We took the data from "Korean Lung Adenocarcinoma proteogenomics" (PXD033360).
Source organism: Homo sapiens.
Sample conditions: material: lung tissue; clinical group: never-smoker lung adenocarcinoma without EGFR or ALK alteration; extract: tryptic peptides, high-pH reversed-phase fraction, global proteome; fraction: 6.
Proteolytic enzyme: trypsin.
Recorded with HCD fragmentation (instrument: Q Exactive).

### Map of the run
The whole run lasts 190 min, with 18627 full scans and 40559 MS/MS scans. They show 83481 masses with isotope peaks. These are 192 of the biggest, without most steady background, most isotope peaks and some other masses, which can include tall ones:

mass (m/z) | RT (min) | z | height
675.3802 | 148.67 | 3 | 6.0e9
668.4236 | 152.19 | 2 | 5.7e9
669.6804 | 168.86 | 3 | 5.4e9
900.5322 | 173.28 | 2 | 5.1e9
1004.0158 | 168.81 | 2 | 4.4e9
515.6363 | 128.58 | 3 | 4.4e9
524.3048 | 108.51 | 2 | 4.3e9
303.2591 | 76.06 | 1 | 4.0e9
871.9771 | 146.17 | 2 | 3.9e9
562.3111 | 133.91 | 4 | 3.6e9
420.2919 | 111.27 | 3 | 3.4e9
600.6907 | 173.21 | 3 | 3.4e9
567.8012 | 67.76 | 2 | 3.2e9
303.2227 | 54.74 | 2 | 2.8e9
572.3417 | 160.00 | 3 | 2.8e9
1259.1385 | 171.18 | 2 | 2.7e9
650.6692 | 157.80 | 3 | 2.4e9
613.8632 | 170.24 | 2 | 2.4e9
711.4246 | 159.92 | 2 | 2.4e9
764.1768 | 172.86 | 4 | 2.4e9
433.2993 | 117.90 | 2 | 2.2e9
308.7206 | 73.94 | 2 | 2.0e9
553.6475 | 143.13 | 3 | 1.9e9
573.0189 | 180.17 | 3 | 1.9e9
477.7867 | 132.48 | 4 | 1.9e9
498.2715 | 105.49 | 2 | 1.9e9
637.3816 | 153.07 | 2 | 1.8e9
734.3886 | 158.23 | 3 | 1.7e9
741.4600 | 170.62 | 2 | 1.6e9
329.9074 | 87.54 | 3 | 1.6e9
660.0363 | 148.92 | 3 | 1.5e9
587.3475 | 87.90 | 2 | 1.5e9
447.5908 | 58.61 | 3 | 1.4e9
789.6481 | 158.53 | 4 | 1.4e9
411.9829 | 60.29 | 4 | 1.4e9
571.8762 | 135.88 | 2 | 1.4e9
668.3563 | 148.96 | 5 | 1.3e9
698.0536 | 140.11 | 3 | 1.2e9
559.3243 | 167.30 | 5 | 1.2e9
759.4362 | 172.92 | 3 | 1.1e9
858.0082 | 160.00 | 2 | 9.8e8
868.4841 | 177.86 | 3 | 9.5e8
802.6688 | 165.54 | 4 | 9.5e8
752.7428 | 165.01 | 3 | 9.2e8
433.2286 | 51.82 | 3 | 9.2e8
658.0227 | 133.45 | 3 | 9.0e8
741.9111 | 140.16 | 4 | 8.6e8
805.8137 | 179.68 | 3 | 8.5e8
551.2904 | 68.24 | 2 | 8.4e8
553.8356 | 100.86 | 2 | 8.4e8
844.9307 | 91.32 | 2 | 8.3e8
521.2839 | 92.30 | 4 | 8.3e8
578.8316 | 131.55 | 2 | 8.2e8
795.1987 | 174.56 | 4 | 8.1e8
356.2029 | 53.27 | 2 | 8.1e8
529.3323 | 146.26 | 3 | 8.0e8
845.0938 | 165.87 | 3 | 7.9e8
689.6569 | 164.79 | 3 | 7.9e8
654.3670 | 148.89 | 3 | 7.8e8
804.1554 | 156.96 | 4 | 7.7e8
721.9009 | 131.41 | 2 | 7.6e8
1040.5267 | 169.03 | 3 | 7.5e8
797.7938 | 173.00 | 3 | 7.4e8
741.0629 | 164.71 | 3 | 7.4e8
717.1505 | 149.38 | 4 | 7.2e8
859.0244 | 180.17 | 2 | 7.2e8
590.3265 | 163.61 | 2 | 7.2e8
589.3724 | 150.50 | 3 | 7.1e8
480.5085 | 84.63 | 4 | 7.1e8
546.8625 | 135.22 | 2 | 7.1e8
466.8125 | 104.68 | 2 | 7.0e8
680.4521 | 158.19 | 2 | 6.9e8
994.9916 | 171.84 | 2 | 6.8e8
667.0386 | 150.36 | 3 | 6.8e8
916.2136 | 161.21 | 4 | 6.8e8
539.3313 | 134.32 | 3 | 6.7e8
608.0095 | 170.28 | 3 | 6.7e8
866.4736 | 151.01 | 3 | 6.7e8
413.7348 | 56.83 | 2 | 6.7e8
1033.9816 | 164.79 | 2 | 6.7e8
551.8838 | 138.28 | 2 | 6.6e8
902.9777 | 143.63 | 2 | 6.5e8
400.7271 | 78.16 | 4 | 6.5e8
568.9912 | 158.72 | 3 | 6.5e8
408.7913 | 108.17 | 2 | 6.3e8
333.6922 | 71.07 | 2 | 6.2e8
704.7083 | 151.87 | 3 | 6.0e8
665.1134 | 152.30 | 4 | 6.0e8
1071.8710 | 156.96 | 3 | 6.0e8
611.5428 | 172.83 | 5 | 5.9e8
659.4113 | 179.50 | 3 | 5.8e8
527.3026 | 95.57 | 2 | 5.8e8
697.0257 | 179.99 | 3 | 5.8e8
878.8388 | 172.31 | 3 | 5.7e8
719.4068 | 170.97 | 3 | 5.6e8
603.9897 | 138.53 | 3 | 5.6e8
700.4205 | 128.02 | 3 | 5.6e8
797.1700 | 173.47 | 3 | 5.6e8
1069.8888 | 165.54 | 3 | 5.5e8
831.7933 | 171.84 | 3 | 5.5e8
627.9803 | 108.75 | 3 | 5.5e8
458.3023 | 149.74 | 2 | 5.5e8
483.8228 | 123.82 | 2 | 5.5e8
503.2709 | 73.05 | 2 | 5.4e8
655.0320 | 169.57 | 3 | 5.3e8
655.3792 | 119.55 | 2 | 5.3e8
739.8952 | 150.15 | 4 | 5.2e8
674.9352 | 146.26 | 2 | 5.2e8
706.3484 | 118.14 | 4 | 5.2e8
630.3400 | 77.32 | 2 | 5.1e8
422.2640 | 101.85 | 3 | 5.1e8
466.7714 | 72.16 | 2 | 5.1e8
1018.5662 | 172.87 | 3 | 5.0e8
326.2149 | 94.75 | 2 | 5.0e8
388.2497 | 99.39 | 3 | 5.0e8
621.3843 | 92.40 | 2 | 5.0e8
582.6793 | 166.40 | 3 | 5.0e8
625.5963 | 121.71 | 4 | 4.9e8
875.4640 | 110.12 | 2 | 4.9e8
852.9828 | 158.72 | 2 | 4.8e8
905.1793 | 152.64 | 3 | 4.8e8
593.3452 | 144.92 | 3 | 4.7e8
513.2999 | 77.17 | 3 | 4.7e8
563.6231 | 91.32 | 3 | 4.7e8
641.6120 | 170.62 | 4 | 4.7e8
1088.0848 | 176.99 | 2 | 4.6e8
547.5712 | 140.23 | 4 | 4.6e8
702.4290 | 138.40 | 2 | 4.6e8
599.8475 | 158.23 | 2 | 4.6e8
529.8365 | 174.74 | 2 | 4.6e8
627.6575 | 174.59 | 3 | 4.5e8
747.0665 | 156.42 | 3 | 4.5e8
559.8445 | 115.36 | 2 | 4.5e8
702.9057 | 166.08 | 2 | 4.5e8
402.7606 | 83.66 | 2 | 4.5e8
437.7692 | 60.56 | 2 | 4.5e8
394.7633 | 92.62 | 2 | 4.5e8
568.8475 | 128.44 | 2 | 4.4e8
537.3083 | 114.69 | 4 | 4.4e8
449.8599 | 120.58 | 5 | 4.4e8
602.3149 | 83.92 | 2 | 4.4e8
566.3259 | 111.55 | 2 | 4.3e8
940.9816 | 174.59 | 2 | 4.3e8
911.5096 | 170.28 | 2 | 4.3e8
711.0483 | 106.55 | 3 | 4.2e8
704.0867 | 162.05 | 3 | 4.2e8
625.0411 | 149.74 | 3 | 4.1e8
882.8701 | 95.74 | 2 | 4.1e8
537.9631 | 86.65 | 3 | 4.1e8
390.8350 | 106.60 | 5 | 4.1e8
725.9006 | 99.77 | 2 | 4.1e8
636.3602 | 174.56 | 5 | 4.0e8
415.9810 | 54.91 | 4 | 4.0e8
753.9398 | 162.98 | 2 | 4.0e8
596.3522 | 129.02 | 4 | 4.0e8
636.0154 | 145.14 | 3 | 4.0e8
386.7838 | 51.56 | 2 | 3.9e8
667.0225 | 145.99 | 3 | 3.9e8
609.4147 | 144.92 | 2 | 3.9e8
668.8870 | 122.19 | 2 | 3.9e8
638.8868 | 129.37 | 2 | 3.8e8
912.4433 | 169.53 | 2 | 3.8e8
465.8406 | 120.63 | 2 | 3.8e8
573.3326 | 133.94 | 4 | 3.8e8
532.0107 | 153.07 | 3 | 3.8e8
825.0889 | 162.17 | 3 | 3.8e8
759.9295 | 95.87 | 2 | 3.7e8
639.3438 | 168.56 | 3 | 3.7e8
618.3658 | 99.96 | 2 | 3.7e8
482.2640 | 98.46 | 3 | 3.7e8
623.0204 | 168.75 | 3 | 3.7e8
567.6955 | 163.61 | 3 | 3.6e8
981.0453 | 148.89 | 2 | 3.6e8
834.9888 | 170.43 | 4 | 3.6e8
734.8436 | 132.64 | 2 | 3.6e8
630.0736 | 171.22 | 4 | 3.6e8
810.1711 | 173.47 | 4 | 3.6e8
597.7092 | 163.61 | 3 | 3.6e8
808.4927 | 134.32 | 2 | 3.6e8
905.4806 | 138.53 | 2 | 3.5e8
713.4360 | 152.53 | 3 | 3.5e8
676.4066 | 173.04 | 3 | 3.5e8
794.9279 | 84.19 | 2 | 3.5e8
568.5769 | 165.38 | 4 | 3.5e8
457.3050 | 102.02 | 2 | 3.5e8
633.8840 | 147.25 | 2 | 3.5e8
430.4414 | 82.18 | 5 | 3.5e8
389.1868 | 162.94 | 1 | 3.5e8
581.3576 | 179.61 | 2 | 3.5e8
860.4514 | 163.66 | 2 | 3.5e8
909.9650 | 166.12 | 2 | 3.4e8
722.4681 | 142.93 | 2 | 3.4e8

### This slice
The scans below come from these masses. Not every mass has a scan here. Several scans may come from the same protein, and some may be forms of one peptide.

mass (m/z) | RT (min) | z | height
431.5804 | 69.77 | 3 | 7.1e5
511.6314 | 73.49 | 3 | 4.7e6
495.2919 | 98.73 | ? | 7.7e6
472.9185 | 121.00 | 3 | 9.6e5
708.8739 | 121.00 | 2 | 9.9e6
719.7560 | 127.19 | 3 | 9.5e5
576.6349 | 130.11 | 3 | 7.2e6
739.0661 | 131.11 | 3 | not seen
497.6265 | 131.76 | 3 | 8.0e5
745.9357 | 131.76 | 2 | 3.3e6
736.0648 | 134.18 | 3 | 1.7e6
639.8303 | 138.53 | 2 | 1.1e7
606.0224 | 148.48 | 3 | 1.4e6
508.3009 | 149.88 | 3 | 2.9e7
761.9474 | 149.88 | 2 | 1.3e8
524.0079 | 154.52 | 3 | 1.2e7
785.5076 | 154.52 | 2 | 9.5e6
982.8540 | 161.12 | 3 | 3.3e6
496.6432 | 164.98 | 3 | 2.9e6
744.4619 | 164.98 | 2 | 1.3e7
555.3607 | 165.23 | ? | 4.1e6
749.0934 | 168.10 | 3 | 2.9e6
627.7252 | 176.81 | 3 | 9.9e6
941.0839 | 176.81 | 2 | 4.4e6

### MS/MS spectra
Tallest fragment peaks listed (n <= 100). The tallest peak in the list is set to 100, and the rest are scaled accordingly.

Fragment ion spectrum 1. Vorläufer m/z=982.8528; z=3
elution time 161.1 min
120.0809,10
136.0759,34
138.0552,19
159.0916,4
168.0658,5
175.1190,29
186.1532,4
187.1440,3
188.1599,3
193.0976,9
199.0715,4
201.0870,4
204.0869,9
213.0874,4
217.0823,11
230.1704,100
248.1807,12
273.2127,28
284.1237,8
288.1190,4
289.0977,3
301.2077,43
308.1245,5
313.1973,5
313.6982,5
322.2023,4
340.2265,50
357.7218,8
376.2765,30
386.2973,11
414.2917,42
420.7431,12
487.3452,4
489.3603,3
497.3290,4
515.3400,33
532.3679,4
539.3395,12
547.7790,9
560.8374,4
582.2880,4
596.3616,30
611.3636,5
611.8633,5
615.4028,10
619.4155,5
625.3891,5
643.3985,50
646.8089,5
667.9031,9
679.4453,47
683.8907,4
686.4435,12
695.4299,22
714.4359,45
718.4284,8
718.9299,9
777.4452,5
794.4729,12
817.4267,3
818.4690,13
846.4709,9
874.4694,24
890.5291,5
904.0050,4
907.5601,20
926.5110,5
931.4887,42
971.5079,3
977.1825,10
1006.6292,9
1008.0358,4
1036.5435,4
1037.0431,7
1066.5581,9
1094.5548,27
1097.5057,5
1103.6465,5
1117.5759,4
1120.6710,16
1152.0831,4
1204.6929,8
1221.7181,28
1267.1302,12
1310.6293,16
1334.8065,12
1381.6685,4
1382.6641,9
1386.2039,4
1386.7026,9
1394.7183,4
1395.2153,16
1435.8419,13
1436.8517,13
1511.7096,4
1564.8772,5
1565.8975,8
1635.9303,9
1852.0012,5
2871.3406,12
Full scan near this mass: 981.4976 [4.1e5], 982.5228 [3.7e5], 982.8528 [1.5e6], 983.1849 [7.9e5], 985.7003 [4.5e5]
Best candidate: (+229.16)-ALTQAC(+57.02)GYSEAETLTNVLDFK(+229.16)R picked at isotope +1 (confident, 99%)
From: Disco-interacting protein 2 homolog A (DIP2A, Q14689)
Peak assignments: 120.0809 F immonium, 136.0759 Y immonium, 175.1190 y1, 199.0715 int(SE-H2O), 201.0870 int(EA), 217.0823 int(SE), 230.1704 cleaved tag, 273.2127 a1, 288.1190 int(SEA), 289.0977 int(AC(+57.02)G), 301.2077 b1, 308.1245 int(GYS), 340.2265 y3++, 386.2973 a2, 414.2917 b2, 487.3452 a3, 497.3290 b3-H2O, 515.3400 b3, 560.8374 y7++, 611.3636 y8++, 611.8633 y8++ iso1, 615.4028 a4, 625.3891 b4-H2O, 643.3985 b4, 667.9031 y9++, 679.4453 y3, 686.4435 a5, 714.4359 b5, 718.4284 y10++, 718.9299 y10++ iso1, 777.4452 y4-NH3, 794.4729 y4, 818.4690 y12++, 846.4709 a6, 874.4694 b6, 890.5291 y5-NH3, 907.5601 y5, 926.5110 y14++, 931.4887 b7, 1006.6292 y6, 1008.0358 y15++, 1036.5435 y16++, 1037.0431 y16++ iso1, 1066.5581 a8, 1094.5548 b8, 1103.6465 y7-NH3, 1120.6710 y7, 1152.0831 y18++, 1204.6929 y8-NH3, 1221.7181 y8, 1310.6293 b10, 1334.8065 y9, 1381.6685 b11, 1382.6641 b11 iso1, 1435.8419 y10, 1436.8517 y10 iso1, 1564.8772 y11, 1635.9303 y12, 1852.0012 y14

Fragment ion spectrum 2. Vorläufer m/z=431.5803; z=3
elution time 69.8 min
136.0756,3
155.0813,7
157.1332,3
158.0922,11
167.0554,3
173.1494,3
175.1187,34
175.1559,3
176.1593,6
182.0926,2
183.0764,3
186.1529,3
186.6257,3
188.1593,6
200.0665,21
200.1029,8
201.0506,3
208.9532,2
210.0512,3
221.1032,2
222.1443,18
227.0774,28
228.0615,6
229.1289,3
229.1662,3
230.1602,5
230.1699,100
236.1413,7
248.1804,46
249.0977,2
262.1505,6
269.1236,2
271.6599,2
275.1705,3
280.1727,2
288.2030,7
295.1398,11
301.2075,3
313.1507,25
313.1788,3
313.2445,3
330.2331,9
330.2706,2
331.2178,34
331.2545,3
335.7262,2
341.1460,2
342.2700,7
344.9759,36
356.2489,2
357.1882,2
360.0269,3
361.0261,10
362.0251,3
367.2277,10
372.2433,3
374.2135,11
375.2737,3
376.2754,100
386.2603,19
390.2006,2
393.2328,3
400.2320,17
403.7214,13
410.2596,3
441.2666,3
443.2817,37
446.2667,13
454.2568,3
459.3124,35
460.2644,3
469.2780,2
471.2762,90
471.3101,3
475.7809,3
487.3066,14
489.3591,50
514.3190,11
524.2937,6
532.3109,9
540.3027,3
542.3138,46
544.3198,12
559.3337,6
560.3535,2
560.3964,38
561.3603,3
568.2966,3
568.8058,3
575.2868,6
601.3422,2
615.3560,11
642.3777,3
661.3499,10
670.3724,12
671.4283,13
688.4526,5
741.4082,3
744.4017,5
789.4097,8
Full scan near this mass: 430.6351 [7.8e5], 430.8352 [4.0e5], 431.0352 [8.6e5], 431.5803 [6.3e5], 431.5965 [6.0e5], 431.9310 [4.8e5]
Best candidate: (+229.16)-YREAGIQAR (probable, 90%)
From: Coiled-coil and C2 domain-containing protein 1B (CC2D1B, Q5T0F9)
Peak assignments: 136.0756 Y immonium, 158.0922 y1-NH3, 175.1187 y1, 229.1289 y2-NH3, 230.1699 cleaved tag, 275.1705 b2++, 357.1882 y3-NH3, 374.2135 y3, 393.2328 b1, 403.7214 b5++, 460.2644 b6++, 524.2937 b7++, 532.3109 b2-NH3, 544.3198 y5, 615.3560 y6, 661.3499 b3-NH3, 744.4017 y7, 789.4097 b5-NH3

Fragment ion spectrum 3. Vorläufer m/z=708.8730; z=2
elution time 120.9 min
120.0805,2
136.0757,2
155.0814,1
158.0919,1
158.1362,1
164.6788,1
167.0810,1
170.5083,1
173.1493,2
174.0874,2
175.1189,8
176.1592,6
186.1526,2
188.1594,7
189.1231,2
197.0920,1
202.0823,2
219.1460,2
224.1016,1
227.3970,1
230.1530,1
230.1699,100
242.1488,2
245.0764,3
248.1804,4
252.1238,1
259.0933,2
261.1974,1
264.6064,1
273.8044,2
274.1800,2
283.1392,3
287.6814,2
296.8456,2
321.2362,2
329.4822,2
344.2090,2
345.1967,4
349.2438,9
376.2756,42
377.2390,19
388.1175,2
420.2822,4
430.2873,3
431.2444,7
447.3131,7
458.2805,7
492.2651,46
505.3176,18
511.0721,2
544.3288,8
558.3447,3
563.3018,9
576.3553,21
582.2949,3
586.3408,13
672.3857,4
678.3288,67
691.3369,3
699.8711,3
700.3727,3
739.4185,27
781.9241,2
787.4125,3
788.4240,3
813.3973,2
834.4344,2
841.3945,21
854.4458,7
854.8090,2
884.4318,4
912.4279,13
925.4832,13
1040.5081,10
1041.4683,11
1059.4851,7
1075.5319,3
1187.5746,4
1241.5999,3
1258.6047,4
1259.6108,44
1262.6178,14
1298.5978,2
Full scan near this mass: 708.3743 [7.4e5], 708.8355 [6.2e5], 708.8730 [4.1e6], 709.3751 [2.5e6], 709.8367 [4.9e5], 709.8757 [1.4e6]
Best candidate: (+229.16)-FDADYAEK(+229.16) (confident, 99%)
From: Sulfotransferase 1A1 (SULT1A1, P50225) (or a close relative)
Peak assignments: 120.0805 F immonium, 136.0757 Y immonium, 230.1699 cleaved tag, 349.2438 a1, 376.2756 y1, 377.2390 b1, 492.2651 b2, 505.3176 y2, 558.3447 y3-H2O, 563.3018 b3, 576.3553 y3, 678.3288 b4, 699.8711 p-H2O++, 700.3727 p-H2O++ iso1, 739.4185 y4, 813.3973 a5, 841.3945 b5, 854.4458 y5, 884.4318 a6, 912.4279 b6, 925.4832 y6, 1040.5081 y7, 1041.4683 b7

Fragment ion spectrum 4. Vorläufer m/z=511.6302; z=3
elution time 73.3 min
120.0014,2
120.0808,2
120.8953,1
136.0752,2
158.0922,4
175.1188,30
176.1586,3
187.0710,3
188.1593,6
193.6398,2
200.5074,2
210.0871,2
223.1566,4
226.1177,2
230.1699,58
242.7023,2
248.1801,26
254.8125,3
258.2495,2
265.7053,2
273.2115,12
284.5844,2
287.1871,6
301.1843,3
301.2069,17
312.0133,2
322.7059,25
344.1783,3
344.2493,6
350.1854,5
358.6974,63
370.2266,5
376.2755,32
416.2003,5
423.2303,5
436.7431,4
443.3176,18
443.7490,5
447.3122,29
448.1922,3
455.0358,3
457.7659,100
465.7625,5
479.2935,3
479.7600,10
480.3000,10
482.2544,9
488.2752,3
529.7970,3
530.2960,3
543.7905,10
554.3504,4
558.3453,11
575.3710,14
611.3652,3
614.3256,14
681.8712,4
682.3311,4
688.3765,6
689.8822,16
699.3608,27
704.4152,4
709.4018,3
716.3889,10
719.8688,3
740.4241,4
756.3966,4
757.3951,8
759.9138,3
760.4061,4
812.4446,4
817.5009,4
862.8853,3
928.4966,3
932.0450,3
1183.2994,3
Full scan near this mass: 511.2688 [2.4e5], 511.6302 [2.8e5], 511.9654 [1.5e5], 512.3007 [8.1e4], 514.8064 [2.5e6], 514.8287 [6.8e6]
Best candidate: (+229.16)-RSQDLEQAK(+229.16) (probable, 95%)
From: Coiled-coil and C2 domain-containing protein 1B (CC2D1B, Q5T0F9)
Peak assignments: 193.6398 b1++, 230.1699 cleaved tag, 301.1843 b3++, 350.1854 b4-NH3++, 358.6974 b4++, 376.2755 y1, 447.3122 y2, 479.7600 b6++, 543.7905 b7++, 558.3453 y3-NH3, 575.3710 y3, 699.3608 b4-NH3, 704.4152 y4, 716.3889 b4, 812.4446 b5-NH3, 817.5009 y5

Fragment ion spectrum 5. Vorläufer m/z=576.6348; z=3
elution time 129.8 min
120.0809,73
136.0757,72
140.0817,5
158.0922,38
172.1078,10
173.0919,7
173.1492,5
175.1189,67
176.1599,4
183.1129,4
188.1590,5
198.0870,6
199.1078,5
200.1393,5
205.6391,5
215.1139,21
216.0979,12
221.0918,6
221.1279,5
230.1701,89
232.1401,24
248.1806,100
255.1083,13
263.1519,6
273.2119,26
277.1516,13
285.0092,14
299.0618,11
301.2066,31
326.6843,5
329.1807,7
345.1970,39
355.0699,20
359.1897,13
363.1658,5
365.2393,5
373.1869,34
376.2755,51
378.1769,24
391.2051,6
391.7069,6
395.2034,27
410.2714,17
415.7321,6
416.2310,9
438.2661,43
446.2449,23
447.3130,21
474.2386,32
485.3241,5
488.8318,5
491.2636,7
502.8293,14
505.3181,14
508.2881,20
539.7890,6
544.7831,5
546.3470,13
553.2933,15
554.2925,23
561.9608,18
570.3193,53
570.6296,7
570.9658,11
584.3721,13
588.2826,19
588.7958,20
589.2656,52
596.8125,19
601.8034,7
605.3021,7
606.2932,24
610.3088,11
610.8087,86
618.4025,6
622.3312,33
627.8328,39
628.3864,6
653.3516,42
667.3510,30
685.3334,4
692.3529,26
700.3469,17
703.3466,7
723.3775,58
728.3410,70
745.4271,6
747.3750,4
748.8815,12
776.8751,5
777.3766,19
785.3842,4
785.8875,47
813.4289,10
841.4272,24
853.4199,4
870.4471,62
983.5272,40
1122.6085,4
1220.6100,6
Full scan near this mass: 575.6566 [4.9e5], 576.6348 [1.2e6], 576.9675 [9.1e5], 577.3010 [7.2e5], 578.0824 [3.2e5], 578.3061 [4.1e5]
Best candidate: (+229.16)-DEDRIFTNLYGR (confident, 99%)
From: NADH dehydrogenase [ubiquinone] flavoprotein 1, mitochondrial (NDUFV1, P49821)
Peak assignments: 120.0809 F immonium, 136.0757 Y immonium, 158.0922 y1-NH3, 175.1189 y1, 198.0870 int(TN-H2O), 215.1139 y2-NH3, 216.0979 int(TN), 221.0918 int(YG), 230.1701 cleaved tag, 232.1401 y2, 329.1807 int(TNL), 345.1970 b1, 363.1658 int(FTN), 373.1869 b4++, 378.1769 y3-NH3, 395.2034 y3, 446.2449 a2, 474.2386 b2, 491.2636 y4-NH3, 508.2881 y4, 544.7831 b7-H2O++, 570.3193 y9++, 570.6296 p-H2O+++, 570.9658 p-H2O+++ iso1, 589.2656 b3, 601.8034 b8-H2O++, 605.3021 y5-NH3, 610.8087 b8++, 622.3312 y5, 627.8328 y10++, 667.3510 b9++, 692.3529 y11++, 723.3775 y6, 728.3410 b4-NH3, 748.8815 b10++, 841.4272 b5-NH3, 853.4199 y7-NH3, 870.4471 y7, 983.5272 y8, 1122.6085 y9-NH3, 1220.6100 b8

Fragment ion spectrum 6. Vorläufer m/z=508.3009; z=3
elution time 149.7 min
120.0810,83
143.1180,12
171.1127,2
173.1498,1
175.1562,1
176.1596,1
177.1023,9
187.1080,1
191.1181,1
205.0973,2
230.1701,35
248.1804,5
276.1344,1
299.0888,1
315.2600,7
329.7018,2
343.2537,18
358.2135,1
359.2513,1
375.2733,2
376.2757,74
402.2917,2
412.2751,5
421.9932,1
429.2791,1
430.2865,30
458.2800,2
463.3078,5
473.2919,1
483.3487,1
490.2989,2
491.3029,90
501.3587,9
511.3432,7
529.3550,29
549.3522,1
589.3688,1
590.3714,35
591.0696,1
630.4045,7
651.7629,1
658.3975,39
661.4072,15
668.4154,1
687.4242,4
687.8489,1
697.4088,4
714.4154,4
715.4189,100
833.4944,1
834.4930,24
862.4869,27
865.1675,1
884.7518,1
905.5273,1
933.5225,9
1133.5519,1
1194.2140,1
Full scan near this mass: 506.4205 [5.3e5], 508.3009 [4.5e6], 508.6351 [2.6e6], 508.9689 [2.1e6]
Best candidate: (+229.16)-LSVEGFAVDK(+229.16) (confident, 99%)
From: Puromycin-sensitive aminopeptidase (NPEPPS, P55786)
Peak assignments: 120.0810 F immonium, 143.1180 int(AV-CO), 171.1127 int(AV), 177.1023 int(GF-CO), 187.1080 int(SV), 205.0973 int(GF), 230.1701 cleaved tag, 276.1344 int(GFA), 315.2600 a1, 343.2537 b1, 359.2513 y1-NH3, 376.2757 y1, 402.2917 a2, 412.2751 b2-H2O, 430.2865 b2, 473.2919 y2-H2O, 491.3029 y2, 501.3587 a3, 511.3432 b3-H2O, 529.3550 b3, 590.3714 y3, 630.4045 a4, 658.3975 b4, 661.4072 y4, 687.4242 a5, 697.4088 b5-H2O, 715.4189 b5, 834.4930 a6, 862.4869 b6, 905.5273 a7, 933.5225 b7

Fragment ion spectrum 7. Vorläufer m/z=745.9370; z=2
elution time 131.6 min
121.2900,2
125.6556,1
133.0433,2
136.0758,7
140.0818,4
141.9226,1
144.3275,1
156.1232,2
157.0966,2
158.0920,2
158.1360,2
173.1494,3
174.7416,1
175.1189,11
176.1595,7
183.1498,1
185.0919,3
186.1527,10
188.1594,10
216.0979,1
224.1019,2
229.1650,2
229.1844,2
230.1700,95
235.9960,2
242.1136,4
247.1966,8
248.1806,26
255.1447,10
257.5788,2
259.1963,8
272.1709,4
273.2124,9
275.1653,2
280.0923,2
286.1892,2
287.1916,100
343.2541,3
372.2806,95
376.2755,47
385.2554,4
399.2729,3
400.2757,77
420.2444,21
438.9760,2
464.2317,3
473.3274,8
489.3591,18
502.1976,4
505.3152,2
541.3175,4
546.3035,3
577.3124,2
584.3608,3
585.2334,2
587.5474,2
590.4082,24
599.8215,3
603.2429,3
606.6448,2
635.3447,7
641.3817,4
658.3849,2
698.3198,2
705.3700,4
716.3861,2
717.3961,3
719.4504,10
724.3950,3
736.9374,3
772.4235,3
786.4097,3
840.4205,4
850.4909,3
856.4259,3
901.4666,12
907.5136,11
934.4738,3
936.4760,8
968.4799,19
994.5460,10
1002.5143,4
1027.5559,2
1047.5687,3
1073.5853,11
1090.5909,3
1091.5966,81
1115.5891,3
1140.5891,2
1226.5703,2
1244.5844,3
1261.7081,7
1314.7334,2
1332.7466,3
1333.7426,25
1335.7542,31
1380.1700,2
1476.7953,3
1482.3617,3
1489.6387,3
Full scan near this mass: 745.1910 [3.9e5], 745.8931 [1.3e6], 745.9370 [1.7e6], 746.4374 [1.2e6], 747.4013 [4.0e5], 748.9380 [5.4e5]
Best candidate: (+229.16)-GIPSGMETLK(+229.16) (confident, 99%)
From: Sulfotransferase 1A1 (SULT1A1, P50225) (or a close relative)
Peak assignments: 157.0966 int(PS-CO), 185.0919 int(PS), 224.1019 int(PSG-H2O), 230.1700 cleaved tag, 242.1136 int(PSG), 259.1963 a1, 287.1916 b1, 372.2806 a2, 376.2755 y1, 400.2757 b2, 489.3591 y2, 502.1976 int(PSGME), 546.3035 y8++, 584.3608 b4, 590.4082 y3, 603.2429 int(PSGMET), 641.3817 b5, 719.4504 y4, 736.9374 p-H2O++, 772.4235 b6, 850.4909 y5, 901.4666 b7, 907.5136 y6, 994.5460 y7, 1002.5143 b8, 1073.5853 y8-H2O, 1091.5966 y8, 1115.5891 b9

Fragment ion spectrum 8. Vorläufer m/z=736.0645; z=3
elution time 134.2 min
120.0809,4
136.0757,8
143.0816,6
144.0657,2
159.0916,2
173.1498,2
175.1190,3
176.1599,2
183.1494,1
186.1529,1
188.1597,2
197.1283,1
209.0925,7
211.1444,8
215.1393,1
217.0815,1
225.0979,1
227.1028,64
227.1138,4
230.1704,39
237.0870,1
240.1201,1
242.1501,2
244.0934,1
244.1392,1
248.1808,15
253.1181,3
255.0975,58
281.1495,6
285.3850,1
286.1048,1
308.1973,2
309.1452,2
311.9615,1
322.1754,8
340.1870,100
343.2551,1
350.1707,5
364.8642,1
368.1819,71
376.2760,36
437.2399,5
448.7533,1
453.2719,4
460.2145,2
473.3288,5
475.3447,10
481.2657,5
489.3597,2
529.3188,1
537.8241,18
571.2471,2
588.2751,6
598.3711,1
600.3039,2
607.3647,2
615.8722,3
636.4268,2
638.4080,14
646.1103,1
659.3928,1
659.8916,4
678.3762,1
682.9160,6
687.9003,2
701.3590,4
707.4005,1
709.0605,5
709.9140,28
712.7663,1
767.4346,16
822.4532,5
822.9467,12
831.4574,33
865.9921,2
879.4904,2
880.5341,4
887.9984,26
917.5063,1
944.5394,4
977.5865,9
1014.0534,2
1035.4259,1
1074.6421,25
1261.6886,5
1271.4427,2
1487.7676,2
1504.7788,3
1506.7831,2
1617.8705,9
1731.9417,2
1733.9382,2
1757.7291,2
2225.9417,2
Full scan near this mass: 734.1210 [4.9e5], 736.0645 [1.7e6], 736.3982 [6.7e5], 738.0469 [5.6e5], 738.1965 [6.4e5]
Best candidate: (+42.01)-M(+15.99)ELIQDTSRPPLEYVK(+229.16) (probable, 90%)
From: Sulfotransferase 1A1 (SULT1A1, P50225) (or a close relative)
Peak assignments: 136.0757 Y immonium, 230.1704 cleaved tag, 255.0975 b2-CH4SO, 308.1973 int(PPL), 322.1754 int(PLE-H2O), 340.1870 int(PLE), 368.1819 b3-CH4SO, 376.2760 y1, 437.2399 int(PPLE), 460.2145 int(DTSR), 475.3447 y2, 481.2657 b4-CH4SO, 537.8241 y7++, 600.3039 int(PPLEY), 607.3647 y8-NH3++, 615.8722 y8++, 638.4080 y3, 659.3928 y9++, 709.9140 y10++, 767.4346 y11++, 822.4532 y12-H2O++, 822.9467 y12-NH3++, 831.4574 y12++, 879.4904 y13-NH3++, 880.5341 y5, 887.9984 y13++, 944.5394 y14++, 977.5865 y6, 1074.6421 y7

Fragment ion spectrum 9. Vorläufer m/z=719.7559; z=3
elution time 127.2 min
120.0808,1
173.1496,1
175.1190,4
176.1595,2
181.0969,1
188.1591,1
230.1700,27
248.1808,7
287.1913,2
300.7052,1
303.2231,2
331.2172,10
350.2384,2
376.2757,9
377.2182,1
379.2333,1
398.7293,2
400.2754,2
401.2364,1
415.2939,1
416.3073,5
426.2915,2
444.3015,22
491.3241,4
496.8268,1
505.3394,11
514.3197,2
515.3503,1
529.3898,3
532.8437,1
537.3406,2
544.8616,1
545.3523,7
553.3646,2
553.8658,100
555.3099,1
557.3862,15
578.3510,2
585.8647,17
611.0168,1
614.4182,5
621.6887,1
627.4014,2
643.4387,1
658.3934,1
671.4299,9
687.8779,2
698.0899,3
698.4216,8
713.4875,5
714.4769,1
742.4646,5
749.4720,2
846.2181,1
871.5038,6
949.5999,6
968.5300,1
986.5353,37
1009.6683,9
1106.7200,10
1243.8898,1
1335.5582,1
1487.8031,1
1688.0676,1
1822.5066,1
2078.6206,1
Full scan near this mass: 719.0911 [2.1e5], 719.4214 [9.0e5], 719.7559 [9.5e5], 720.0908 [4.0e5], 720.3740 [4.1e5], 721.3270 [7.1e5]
Best candidate: (+229.16)-TLINAEDPPM(+15.99)VVVRK(+229.16) picked at isotope +1 (probable, 90%); else (+229.16)-TLINAEDPP(+15.99)MVVVRK(+229.16) picked at isotope +1 (unlikely, 10%)
From: Ras GTPase-activating-like protein IQGAP1 (IQGAP1, P46940)
Peak assignments, taking the likeliest candidate: 230.1700 cleaved tag, 303.2231 a1, 331.2172 b1, 376.2757 y1, 415.2939 y5++, 416.3073 a2, 426.2915 b2-H2O, 444.3015 b2, 505.3394 y7-CH4SO++, 515.3503 y2-NH3, 529.3898 a3, 537.3406 y7++, 553.8658 y8-CH4SO++, 557.3862 b3, 585.8647 y8++, 614.4182 y3-NH3, 671.4299 b4, 698.0899 p-CH4SO+++, 698.4216 p-CH4SO+++ iso1, 713.4875 y4-NH3, 742.4646 b5, 871.5038 b6, 968.5300 b7-H2O, 986.5353 b7, 1009.6683 y7-CH4SO, 1106.7200 y8-CH4SO

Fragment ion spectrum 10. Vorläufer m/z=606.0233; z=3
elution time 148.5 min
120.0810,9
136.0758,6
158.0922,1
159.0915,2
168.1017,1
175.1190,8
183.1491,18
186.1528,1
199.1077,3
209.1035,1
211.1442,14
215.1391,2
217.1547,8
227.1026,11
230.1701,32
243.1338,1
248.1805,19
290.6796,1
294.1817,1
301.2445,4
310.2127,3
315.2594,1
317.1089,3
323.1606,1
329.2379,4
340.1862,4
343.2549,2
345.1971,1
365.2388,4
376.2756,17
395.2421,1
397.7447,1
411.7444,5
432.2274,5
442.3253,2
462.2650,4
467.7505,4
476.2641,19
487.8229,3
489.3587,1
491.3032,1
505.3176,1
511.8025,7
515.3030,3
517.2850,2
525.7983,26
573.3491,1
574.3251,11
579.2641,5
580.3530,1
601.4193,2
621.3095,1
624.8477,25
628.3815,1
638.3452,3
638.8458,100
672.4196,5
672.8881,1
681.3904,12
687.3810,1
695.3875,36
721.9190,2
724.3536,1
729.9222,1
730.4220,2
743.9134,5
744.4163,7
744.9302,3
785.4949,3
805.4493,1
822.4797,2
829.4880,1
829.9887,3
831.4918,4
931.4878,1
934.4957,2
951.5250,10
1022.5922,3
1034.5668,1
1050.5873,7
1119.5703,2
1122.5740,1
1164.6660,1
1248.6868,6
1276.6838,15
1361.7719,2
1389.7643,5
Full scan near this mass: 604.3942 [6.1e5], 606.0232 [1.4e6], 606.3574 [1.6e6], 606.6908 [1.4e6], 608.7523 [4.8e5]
Best candidate: (+229.16)-GHRIEEVPELPLVV (confident, 99%)
From: Large ribosomal subunit protein uL4 (RPL4, P36578)
Peak assignments: 183.1491 int(LP-CO), 199.1077 int(PE-CO), 211.1442 int(LP), 215.1391 int(IE-CO), 217.1547 y2, 227.1026 int(PE), 230.1701 cleaved tag, 243.1338 int(IE), 290.6796 b3++, 310.2127 int(PLV), 340.1862 int(PEL), 411.7444 b5++, 467.7505 b6-NH3++, 476.2641 b6++, 517.2850 b7-NH3++, 525.7983 b7++, 574.3251 b8++, 580.3530 b3, 638.8458 b9++, 695.3875 b10++, 743.9134 b11++, 744.4163 b11++ iso1, 805.4493 b5-NH3, 822.4797 b5, 934.4957 b6-NH3, 951.5250 b6, 1022.5922 a7, 1050.5873 b7, 1248.6868 a9, 1276.6838 b9, 1361.7719 a10, 1389.7643 b10

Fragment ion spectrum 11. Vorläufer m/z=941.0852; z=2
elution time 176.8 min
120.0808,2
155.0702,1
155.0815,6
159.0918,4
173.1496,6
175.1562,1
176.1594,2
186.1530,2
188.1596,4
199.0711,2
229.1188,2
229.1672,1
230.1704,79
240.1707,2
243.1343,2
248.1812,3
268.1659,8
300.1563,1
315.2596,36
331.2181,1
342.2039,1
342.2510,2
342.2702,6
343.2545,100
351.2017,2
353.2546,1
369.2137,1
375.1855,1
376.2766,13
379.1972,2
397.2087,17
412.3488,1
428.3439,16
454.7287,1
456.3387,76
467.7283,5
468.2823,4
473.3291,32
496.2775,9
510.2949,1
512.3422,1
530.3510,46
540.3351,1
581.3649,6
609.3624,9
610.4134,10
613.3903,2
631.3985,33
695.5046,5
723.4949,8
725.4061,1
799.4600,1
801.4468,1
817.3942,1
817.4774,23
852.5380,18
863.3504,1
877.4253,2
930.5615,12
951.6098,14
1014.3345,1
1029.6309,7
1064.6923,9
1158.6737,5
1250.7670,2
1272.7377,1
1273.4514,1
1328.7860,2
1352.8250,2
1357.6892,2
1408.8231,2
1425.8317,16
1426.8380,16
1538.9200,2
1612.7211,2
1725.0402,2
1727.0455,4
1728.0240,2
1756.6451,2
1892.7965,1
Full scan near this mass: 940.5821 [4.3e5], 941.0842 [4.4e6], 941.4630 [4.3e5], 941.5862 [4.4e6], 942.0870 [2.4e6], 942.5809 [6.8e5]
Best candidate: (+229.16)-LLPGIEVLWTGPK(+229.16) (confident, 99%)
From: Protein O-GlcNAcase (OGA, O60502)
Peak assignments: 155.0815 int(PG), 159.0918 W immonium, 229.1188 int(EV), 230.1704 cleaved tag, 243.1343 int(IE), 268.1659 int(LPG), 300.1563 int(GIE), 315.2596 a1, 342.2039 int(IEV), 343.2545 b1, 376.2766 y1, 397.2087 int(PGIE), 428.3439 a2, 456.3387 b2, 473.3291 y2, 496.2775 int(PGIEV), 512.3422 y3-H2O, 530.3510 y3, 609.3624 int(PGIEVL), 610.4134 b4, 613.3903 y4-H2O, 631.3985 y4, 695.5046 a5, 723.4949 b5, 799.4600 y5-H2O, 817.4774 y5, 852.5380 b6, 930.5615 y6, 951.6098 b7, 1029.6309 y7, 1064.6923 b8, 1158.6737 y8, 1250.7670 b9, 1328.7860 y10, 1425.8317 y11, 1426.8380 y11 iso1, 1538.9200 y12

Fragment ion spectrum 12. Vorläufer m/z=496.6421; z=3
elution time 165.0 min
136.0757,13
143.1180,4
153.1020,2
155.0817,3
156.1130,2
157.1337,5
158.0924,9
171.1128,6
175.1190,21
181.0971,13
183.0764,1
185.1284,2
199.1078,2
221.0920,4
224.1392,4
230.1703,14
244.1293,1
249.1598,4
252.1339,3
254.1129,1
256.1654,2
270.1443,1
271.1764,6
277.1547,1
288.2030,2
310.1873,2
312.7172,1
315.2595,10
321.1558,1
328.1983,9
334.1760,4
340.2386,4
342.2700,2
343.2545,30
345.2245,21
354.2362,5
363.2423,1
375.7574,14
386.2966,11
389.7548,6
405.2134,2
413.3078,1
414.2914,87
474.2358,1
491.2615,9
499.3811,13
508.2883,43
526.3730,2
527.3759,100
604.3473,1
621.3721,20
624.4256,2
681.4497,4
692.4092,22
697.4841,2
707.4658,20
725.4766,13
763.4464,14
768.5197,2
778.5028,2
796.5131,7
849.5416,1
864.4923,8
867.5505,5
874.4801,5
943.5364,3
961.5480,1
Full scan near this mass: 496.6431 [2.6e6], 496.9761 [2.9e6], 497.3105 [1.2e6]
Best candidate: (+229.16)-LALPTAALYGLR (confident, 99%)
From: Tensin-2 (TNS2, Q63HR2)
Peak assignments: 136.0757 Y immonium, 143.1180 int(GL-CO), 157.1337 int(AL-CO), 158.0924 y1-NH3, 171.1128 int(GL), 175.1190 y1, 181.0971 int(PT-H2O), 185.1284 int(AL), 199.1078 int(PT), 221.0920 int(YG), 230.1703 cleaved tag, 244.1293 int(TAA), 249.1598 int(LY-CO), 252.1339 int(PTA-H2O), 256.1654 int(AAL), 270.1443 int(PTA), 271.1764 y2-NH3, 277.1547 int(LY), 288.2030 y2, 315.2595 a1, 328.1983 y3-NH3, 334.1760 int(LYG), 343.2545 b1, 345.2245 y3, 386.2966 a2, 405.2134 int(ALYG), 414.2914 b2, 491.2615 y4-NH3, 499.3811 a3, 508.2883 y4, 527.3759 b3, 604.3473 y5-NH3, 621.3721 y5, 624.4256 b4, 692.4092 y6, 697.4841 a5, 707.4658 b5-H2O, 725.4766 b5, 763.4464 y7, 768.5197 a6, 778.5028 b6-H2O, 796.5131 b6, 849.5416 b7-H2O, 864.4923 y8, 867.5505 b7, 943.5364 y9-H2O, 961.5480 y9

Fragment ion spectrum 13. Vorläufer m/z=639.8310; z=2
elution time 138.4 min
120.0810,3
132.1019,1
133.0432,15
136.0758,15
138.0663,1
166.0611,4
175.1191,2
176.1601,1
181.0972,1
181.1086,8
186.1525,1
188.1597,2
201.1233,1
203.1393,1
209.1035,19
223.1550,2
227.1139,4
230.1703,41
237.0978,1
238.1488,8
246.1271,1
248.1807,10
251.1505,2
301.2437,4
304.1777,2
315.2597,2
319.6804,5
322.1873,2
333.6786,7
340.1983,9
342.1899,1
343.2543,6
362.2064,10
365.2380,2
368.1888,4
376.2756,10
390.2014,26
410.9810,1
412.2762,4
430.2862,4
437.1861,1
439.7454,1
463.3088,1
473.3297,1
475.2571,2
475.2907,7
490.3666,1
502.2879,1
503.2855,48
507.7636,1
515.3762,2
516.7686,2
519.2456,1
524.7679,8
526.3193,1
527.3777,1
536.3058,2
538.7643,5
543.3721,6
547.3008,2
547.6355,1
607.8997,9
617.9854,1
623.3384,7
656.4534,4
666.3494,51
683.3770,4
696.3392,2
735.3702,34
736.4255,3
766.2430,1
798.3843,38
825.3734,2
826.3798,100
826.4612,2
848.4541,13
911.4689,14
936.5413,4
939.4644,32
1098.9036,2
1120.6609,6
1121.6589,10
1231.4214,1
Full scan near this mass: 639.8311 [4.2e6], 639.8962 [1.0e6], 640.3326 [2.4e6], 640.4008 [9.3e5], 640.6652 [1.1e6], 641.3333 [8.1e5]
Best candidate: (+229.16)-C(+57.02)IYC(+57.02)IHAL (confident, 99%)
From: Ras GTPase-activating-like protein IQGAP1 (IQGAP1, P46940)
Peak assignments: 132.1019 y1, 133.0432 C(cam) immonium, 136.0758 Y immonium, 181.1086 int(HA-CO), 203.1393 y2, 209.1035 int(HA), 223.1550 int(IH-CO), 230.1703 cleaved tag, 251.1505 int(IH), 322.1873 y3-H2O, 340.1983 y3, 362.2064 a1, 390.2014 b1, 437.1861 int(IYC(+57.02)), 475.2907 a2, 503.2855 b2, 538.7643 b6++, 666.3494 b3, 798.3843 a4, 826.3798 b4, 911.4689 a5, 939.4644 b5

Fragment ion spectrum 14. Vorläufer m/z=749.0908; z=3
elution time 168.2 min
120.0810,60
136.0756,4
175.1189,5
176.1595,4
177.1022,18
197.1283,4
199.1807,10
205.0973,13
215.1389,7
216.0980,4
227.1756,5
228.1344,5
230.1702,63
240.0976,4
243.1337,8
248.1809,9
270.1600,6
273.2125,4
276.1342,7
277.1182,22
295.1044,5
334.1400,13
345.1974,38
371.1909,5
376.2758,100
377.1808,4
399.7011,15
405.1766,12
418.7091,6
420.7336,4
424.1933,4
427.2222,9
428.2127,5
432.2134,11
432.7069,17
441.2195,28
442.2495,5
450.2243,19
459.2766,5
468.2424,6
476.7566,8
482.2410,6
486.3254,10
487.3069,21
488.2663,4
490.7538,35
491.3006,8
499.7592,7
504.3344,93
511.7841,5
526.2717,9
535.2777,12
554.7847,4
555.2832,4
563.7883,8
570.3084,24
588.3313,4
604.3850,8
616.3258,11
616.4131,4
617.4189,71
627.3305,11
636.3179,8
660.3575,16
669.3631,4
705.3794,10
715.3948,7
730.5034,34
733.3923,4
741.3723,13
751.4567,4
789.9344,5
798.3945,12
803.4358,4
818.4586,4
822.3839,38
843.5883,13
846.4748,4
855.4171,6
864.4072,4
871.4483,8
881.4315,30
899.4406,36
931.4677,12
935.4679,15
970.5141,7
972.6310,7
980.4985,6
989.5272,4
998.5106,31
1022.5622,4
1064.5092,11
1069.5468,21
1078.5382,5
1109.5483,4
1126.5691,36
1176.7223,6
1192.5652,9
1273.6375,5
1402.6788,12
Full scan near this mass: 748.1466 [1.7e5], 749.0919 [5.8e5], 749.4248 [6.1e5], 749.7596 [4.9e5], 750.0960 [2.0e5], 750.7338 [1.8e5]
Best candidate: (+229.16)-DPQGNGTVAGFELLLQK(+229.16) (confident, 99%)
From: Growth arrest-specific protein 7 (GAS7, O60861)
Peak assignments: 120.0810 F immonium, 177.1022 int(GF-CO), 199.1807 int(LL-CO), 205.0973 int(GF), 215.1389 int(EL-CO), 227.1756 int(LL), 228.1344 int(VAG), 230.1702 cleaved tag, 243.1337 int(EL), 276.1342 int(AGF), 277.1182 int(FE), 334.1400 int(GFE), 345.1974 b1, 376.2758 y1, 405.1766 int(AGFE), 442.2495 b2, 486.3254 y2-H2O, 487.3069 y2-NH3, 504.3344 y2, 570.3084 b3, 617.4189 y3, 627.3305 b4, 730.5034 y4, 741.3723 b5, 798.3945 b6, 843.5883 y5, 871.4483 a7, 881.4315 b7-H2O, 899.4406 b7, 970.5141 a8, 972.6310 y6, 980.4985 b8-H2O, 998.5106 b8, 1069.5468 b9, 1109.5483 b10-NH3, 1126.5691 b10, 1176.7223 y8, 1273.6375 b11, 1402.6788 b12
Probably mixed in: (+229.16)-SGNQVSEFISNTFLDK(+229.16) (3+, m/z 748.74): 488.2663 b3, 491.3006 y2, 604.3850 y3, 616.3258 b4, 715.3948 b5, 751.4567 y4, 931.4677 b7, 1078.5382 b8

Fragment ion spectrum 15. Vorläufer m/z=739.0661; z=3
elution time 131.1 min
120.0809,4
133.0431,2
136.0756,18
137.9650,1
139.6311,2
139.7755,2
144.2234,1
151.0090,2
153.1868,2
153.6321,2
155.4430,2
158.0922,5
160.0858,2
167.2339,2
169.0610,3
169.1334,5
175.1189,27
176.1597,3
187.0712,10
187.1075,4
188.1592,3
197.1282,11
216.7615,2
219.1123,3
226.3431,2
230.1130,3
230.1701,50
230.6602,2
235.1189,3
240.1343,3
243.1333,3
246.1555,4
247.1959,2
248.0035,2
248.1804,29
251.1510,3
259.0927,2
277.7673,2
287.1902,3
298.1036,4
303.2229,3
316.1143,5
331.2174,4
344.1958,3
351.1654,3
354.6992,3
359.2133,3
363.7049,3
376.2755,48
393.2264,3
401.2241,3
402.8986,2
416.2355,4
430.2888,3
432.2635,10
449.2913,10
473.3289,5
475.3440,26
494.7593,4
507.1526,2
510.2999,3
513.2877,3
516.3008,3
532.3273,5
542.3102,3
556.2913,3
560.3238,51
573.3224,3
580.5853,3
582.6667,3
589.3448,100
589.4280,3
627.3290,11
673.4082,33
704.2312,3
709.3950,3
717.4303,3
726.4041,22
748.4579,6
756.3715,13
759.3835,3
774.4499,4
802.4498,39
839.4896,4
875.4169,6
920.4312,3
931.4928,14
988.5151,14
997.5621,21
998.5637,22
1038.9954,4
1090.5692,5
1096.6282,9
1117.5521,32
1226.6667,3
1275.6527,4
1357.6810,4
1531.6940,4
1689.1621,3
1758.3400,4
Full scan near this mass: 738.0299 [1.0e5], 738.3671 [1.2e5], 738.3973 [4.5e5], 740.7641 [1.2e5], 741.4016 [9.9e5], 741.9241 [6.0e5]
Best candidate: (+229.16)-TTQLEEGEVGTLHPVFAR picked at isotope +2 (confident, 99%)
From: KICSTOR complex protein SZT2 (SZT2, Q5T011)
Peak assignments: 120.0809 F immonium, 158.0922 y1-NH3, 169.0610 int(EG-H2O), 169.1334 int(PV-CO), 175.1189 y1, 187.0712 int(EG), 197.1282 int(PV), 219.1123 int(FA), 230.1130 int(TQ), 230.1701 cleaved tag, 235.1189 int(HP), 243.1333 int(LE), 246.1555 y2, 251.1510 int(LH), 259.0927 int(EE), 298.1036 int(EEG-H2O), 303.2229 a1, 316.1143 int(EEG), 331.2174 b1, 344.1958 int(PVF), 363.7049 y6++, 393.2264 y3, 432.2635 b2, 532.3273 a3, 542.3102 b3-H2O, 560.3238 b3, 589.3448 y5, 673.4082 b4, 726.4041 y6, 774.4499 a5, 802.4498 b5, 839.4896 y7, 931.4928 b6, 988.5151 b7, 997.5621 y9, 998.5637 y9 iso1, 1096.6282 y10, 1117.5521 b8

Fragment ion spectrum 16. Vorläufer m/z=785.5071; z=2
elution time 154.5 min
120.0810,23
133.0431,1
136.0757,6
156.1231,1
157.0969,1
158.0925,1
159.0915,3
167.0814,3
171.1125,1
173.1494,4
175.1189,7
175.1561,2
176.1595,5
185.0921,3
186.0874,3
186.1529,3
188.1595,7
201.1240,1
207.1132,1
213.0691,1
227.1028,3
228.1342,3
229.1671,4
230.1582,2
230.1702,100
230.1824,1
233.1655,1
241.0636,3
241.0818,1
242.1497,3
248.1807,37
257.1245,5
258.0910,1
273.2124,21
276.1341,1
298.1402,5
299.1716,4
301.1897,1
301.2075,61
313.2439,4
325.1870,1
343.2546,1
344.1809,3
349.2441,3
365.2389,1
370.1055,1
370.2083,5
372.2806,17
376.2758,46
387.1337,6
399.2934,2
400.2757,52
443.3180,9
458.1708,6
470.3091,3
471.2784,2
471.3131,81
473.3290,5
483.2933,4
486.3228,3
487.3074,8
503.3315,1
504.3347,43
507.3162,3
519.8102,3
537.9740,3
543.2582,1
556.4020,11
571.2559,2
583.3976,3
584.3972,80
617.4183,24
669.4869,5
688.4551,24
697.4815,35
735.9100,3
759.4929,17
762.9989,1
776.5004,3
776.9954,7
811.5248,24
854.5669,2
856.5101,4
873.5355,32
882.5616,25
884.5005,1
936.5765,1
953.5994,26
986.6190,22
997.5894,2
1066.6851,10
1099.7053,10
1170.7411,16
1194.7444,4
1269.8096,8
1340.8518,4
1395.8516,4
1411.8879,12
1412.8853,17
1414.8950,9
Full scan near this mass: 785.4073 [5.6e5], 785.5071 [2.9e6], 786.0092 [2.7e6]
Best candidate: (+229.16)-AVALINAAIQK(+229.16) (confident, 99%)
From: Ras GTPase-activating-like protein IQGAP1 (IQGAP1, P46940)
Peak assignments: 158.0925 int(NA-CO), 171.1125 int(VA), 186.0874 int(NA), 228.1342 int(IN), 230.1702 cleaved tag, 242.1497 int(IQ), 257.1245 int(NAA), 273.2124 a1, 299.1716 int(INA), 301.2075 b1, 370.2083 int(INAA), 372.2806 a2, 376.2758 y1, 400.2757 b2, 443.3180 a3, 471.3131 b3, 486.3228 y2-H2O, 487.3074 y2-NH3, 504.3347 y2, 556.4020 a4, 584.3972 b4, 617.4183 y3, 669.4869 a5, 688.4551 y4, 697.4815 b5, 759.4929 y5, 776.5004 p-H2O++, 776.9954 p-NH3++, 811.5248 b6, 854.5669 a7, 856.5101 y6-NH3, 873.5355 y6, 882.5616 b7, 936.5765 b8-NH3, 953.5994 b8, 986.6190 y7, 1066.6851 b9, 1099.7053 y8, 1170.7411 y9, 1194.7444 b10, 1269.8096 y10

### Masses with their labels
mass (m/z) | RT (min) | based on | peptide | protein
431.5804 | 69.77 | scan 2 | (+229.16)-YREAGIQAR | CC2D1B
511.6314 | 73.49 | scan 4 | (+229.16)-RSQDLEQAK(+229.16) | CC2D1B
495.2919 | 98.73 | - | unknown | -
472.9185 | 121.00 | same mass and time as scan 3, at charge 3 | (+229.16)-FDADYAEK(+229.16) | SULT1A1 (or a close relative)
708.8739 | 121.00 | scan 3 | (+229.16)-FDADYAEK(+229.16) | SULT1A1 (or a close relative)
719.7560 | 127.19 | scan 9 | (+229.16)-TLINAEDPPM(+15.99)VVVRK(+229.16) picked at isotope +1 (site uncertain) | IQGAP1
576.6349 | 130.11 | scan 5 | (+229.16)-DEDRIFTNLYGR | NDUFV1
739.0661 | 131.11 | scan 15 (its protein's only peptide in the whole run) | (+229.16)-TTQLEEGEVGTLHPVFAR picked at isotope +2 | SZT2 (rests on one peptide)
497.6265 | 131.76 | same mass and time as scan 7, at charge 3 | (+229.16)-GIPSGMETLK(+229.16) | SULT1A1 (or a close relative)
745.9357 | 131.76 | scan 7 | (+229.16)-GIPSGMETLK(+229.16) | SULT1A1 (or a close relative)
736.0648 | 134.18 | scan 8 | (+42.01)-M(+15.99)ELIQDTSRPPLEYVK(+229.16) | SULT1A1 (or a close relative)
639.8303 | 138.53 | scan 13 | (+229.16)-C(+57.02)IYC(+57.02)IHAL | IQGAP1
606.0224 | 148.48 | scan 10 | (+229.16)-GHRIEEVPELPLVV | RPL4
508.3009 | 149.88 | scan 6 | (+229.16)-LSVEGFAVDK(+229.16) | NPEPPS
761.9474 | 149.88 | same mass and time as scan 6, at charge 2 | (+229.16)-LSVEGFAVDK(+229.16) | NPEPPS
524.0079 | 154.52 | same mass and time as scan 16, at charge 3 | (+229.16)-AVALINAAIQK(+229.16) | IQGAP1
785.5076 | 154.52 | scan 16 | (+229.16)-AVALINAAIQK(+229.16) | IQGAP1
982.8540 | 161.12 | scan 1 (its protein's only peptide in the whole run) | (+229.16)-ALTQAC(+57.02)GYSEAETLTNVLDFK(+229.16)R picked at isotope +1 | DIP2A (rests on one peptide)
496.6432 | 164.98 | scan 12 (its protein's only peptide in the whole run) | (+229.16)-LALPTAALYGLR | TNS2 (rests on one peptide)
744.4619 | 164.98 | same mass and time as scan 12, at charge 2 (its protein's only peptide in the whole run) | (+229.16)-LALPTAALYGLR | TNS2 (rests on one peptide)
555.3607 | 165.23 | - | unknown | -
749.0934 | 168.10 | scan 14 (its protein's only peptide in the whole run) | (+229.16)-DPQGNGTVAGFELLLQK(+229.16) | GAS7 (rests on one peptide)
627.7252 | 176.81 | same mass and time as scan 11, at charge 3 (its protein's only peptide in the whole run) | (+229.16)-LLPGIEVLWTGPK(+229.16) | OGA (rests on one peptide)
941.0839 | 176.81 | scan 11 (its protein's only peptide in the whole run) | (+229.16)-LLPGIEVLWTGPK(+229.16) | OGA (rests on one peptide)

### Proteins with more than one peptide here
- Scans 2 and 4: 2 peptides of Coiled-coil and C2 domain-containing protein 1B (CC2D1B, Q5T0F9). These scans cover residues 395-403 and 556-564 of its 858 residues.
- Scans 3, 7 and 8: 3 peptides of Sulfotransferase 1A1 (SULT1A1, P50225). These scans cover residues 1-16, 88-97 and 276-283 of its 295 residues. Each could also come from a close relative.
- Scans 9, 13 and 16: 3 peptides of Ras GTPase-activating-like protein IQGAP1 (IQGAP1, P46940). These scans cover residues 148-155, 391-401 and 857-871 of its 1657 residues.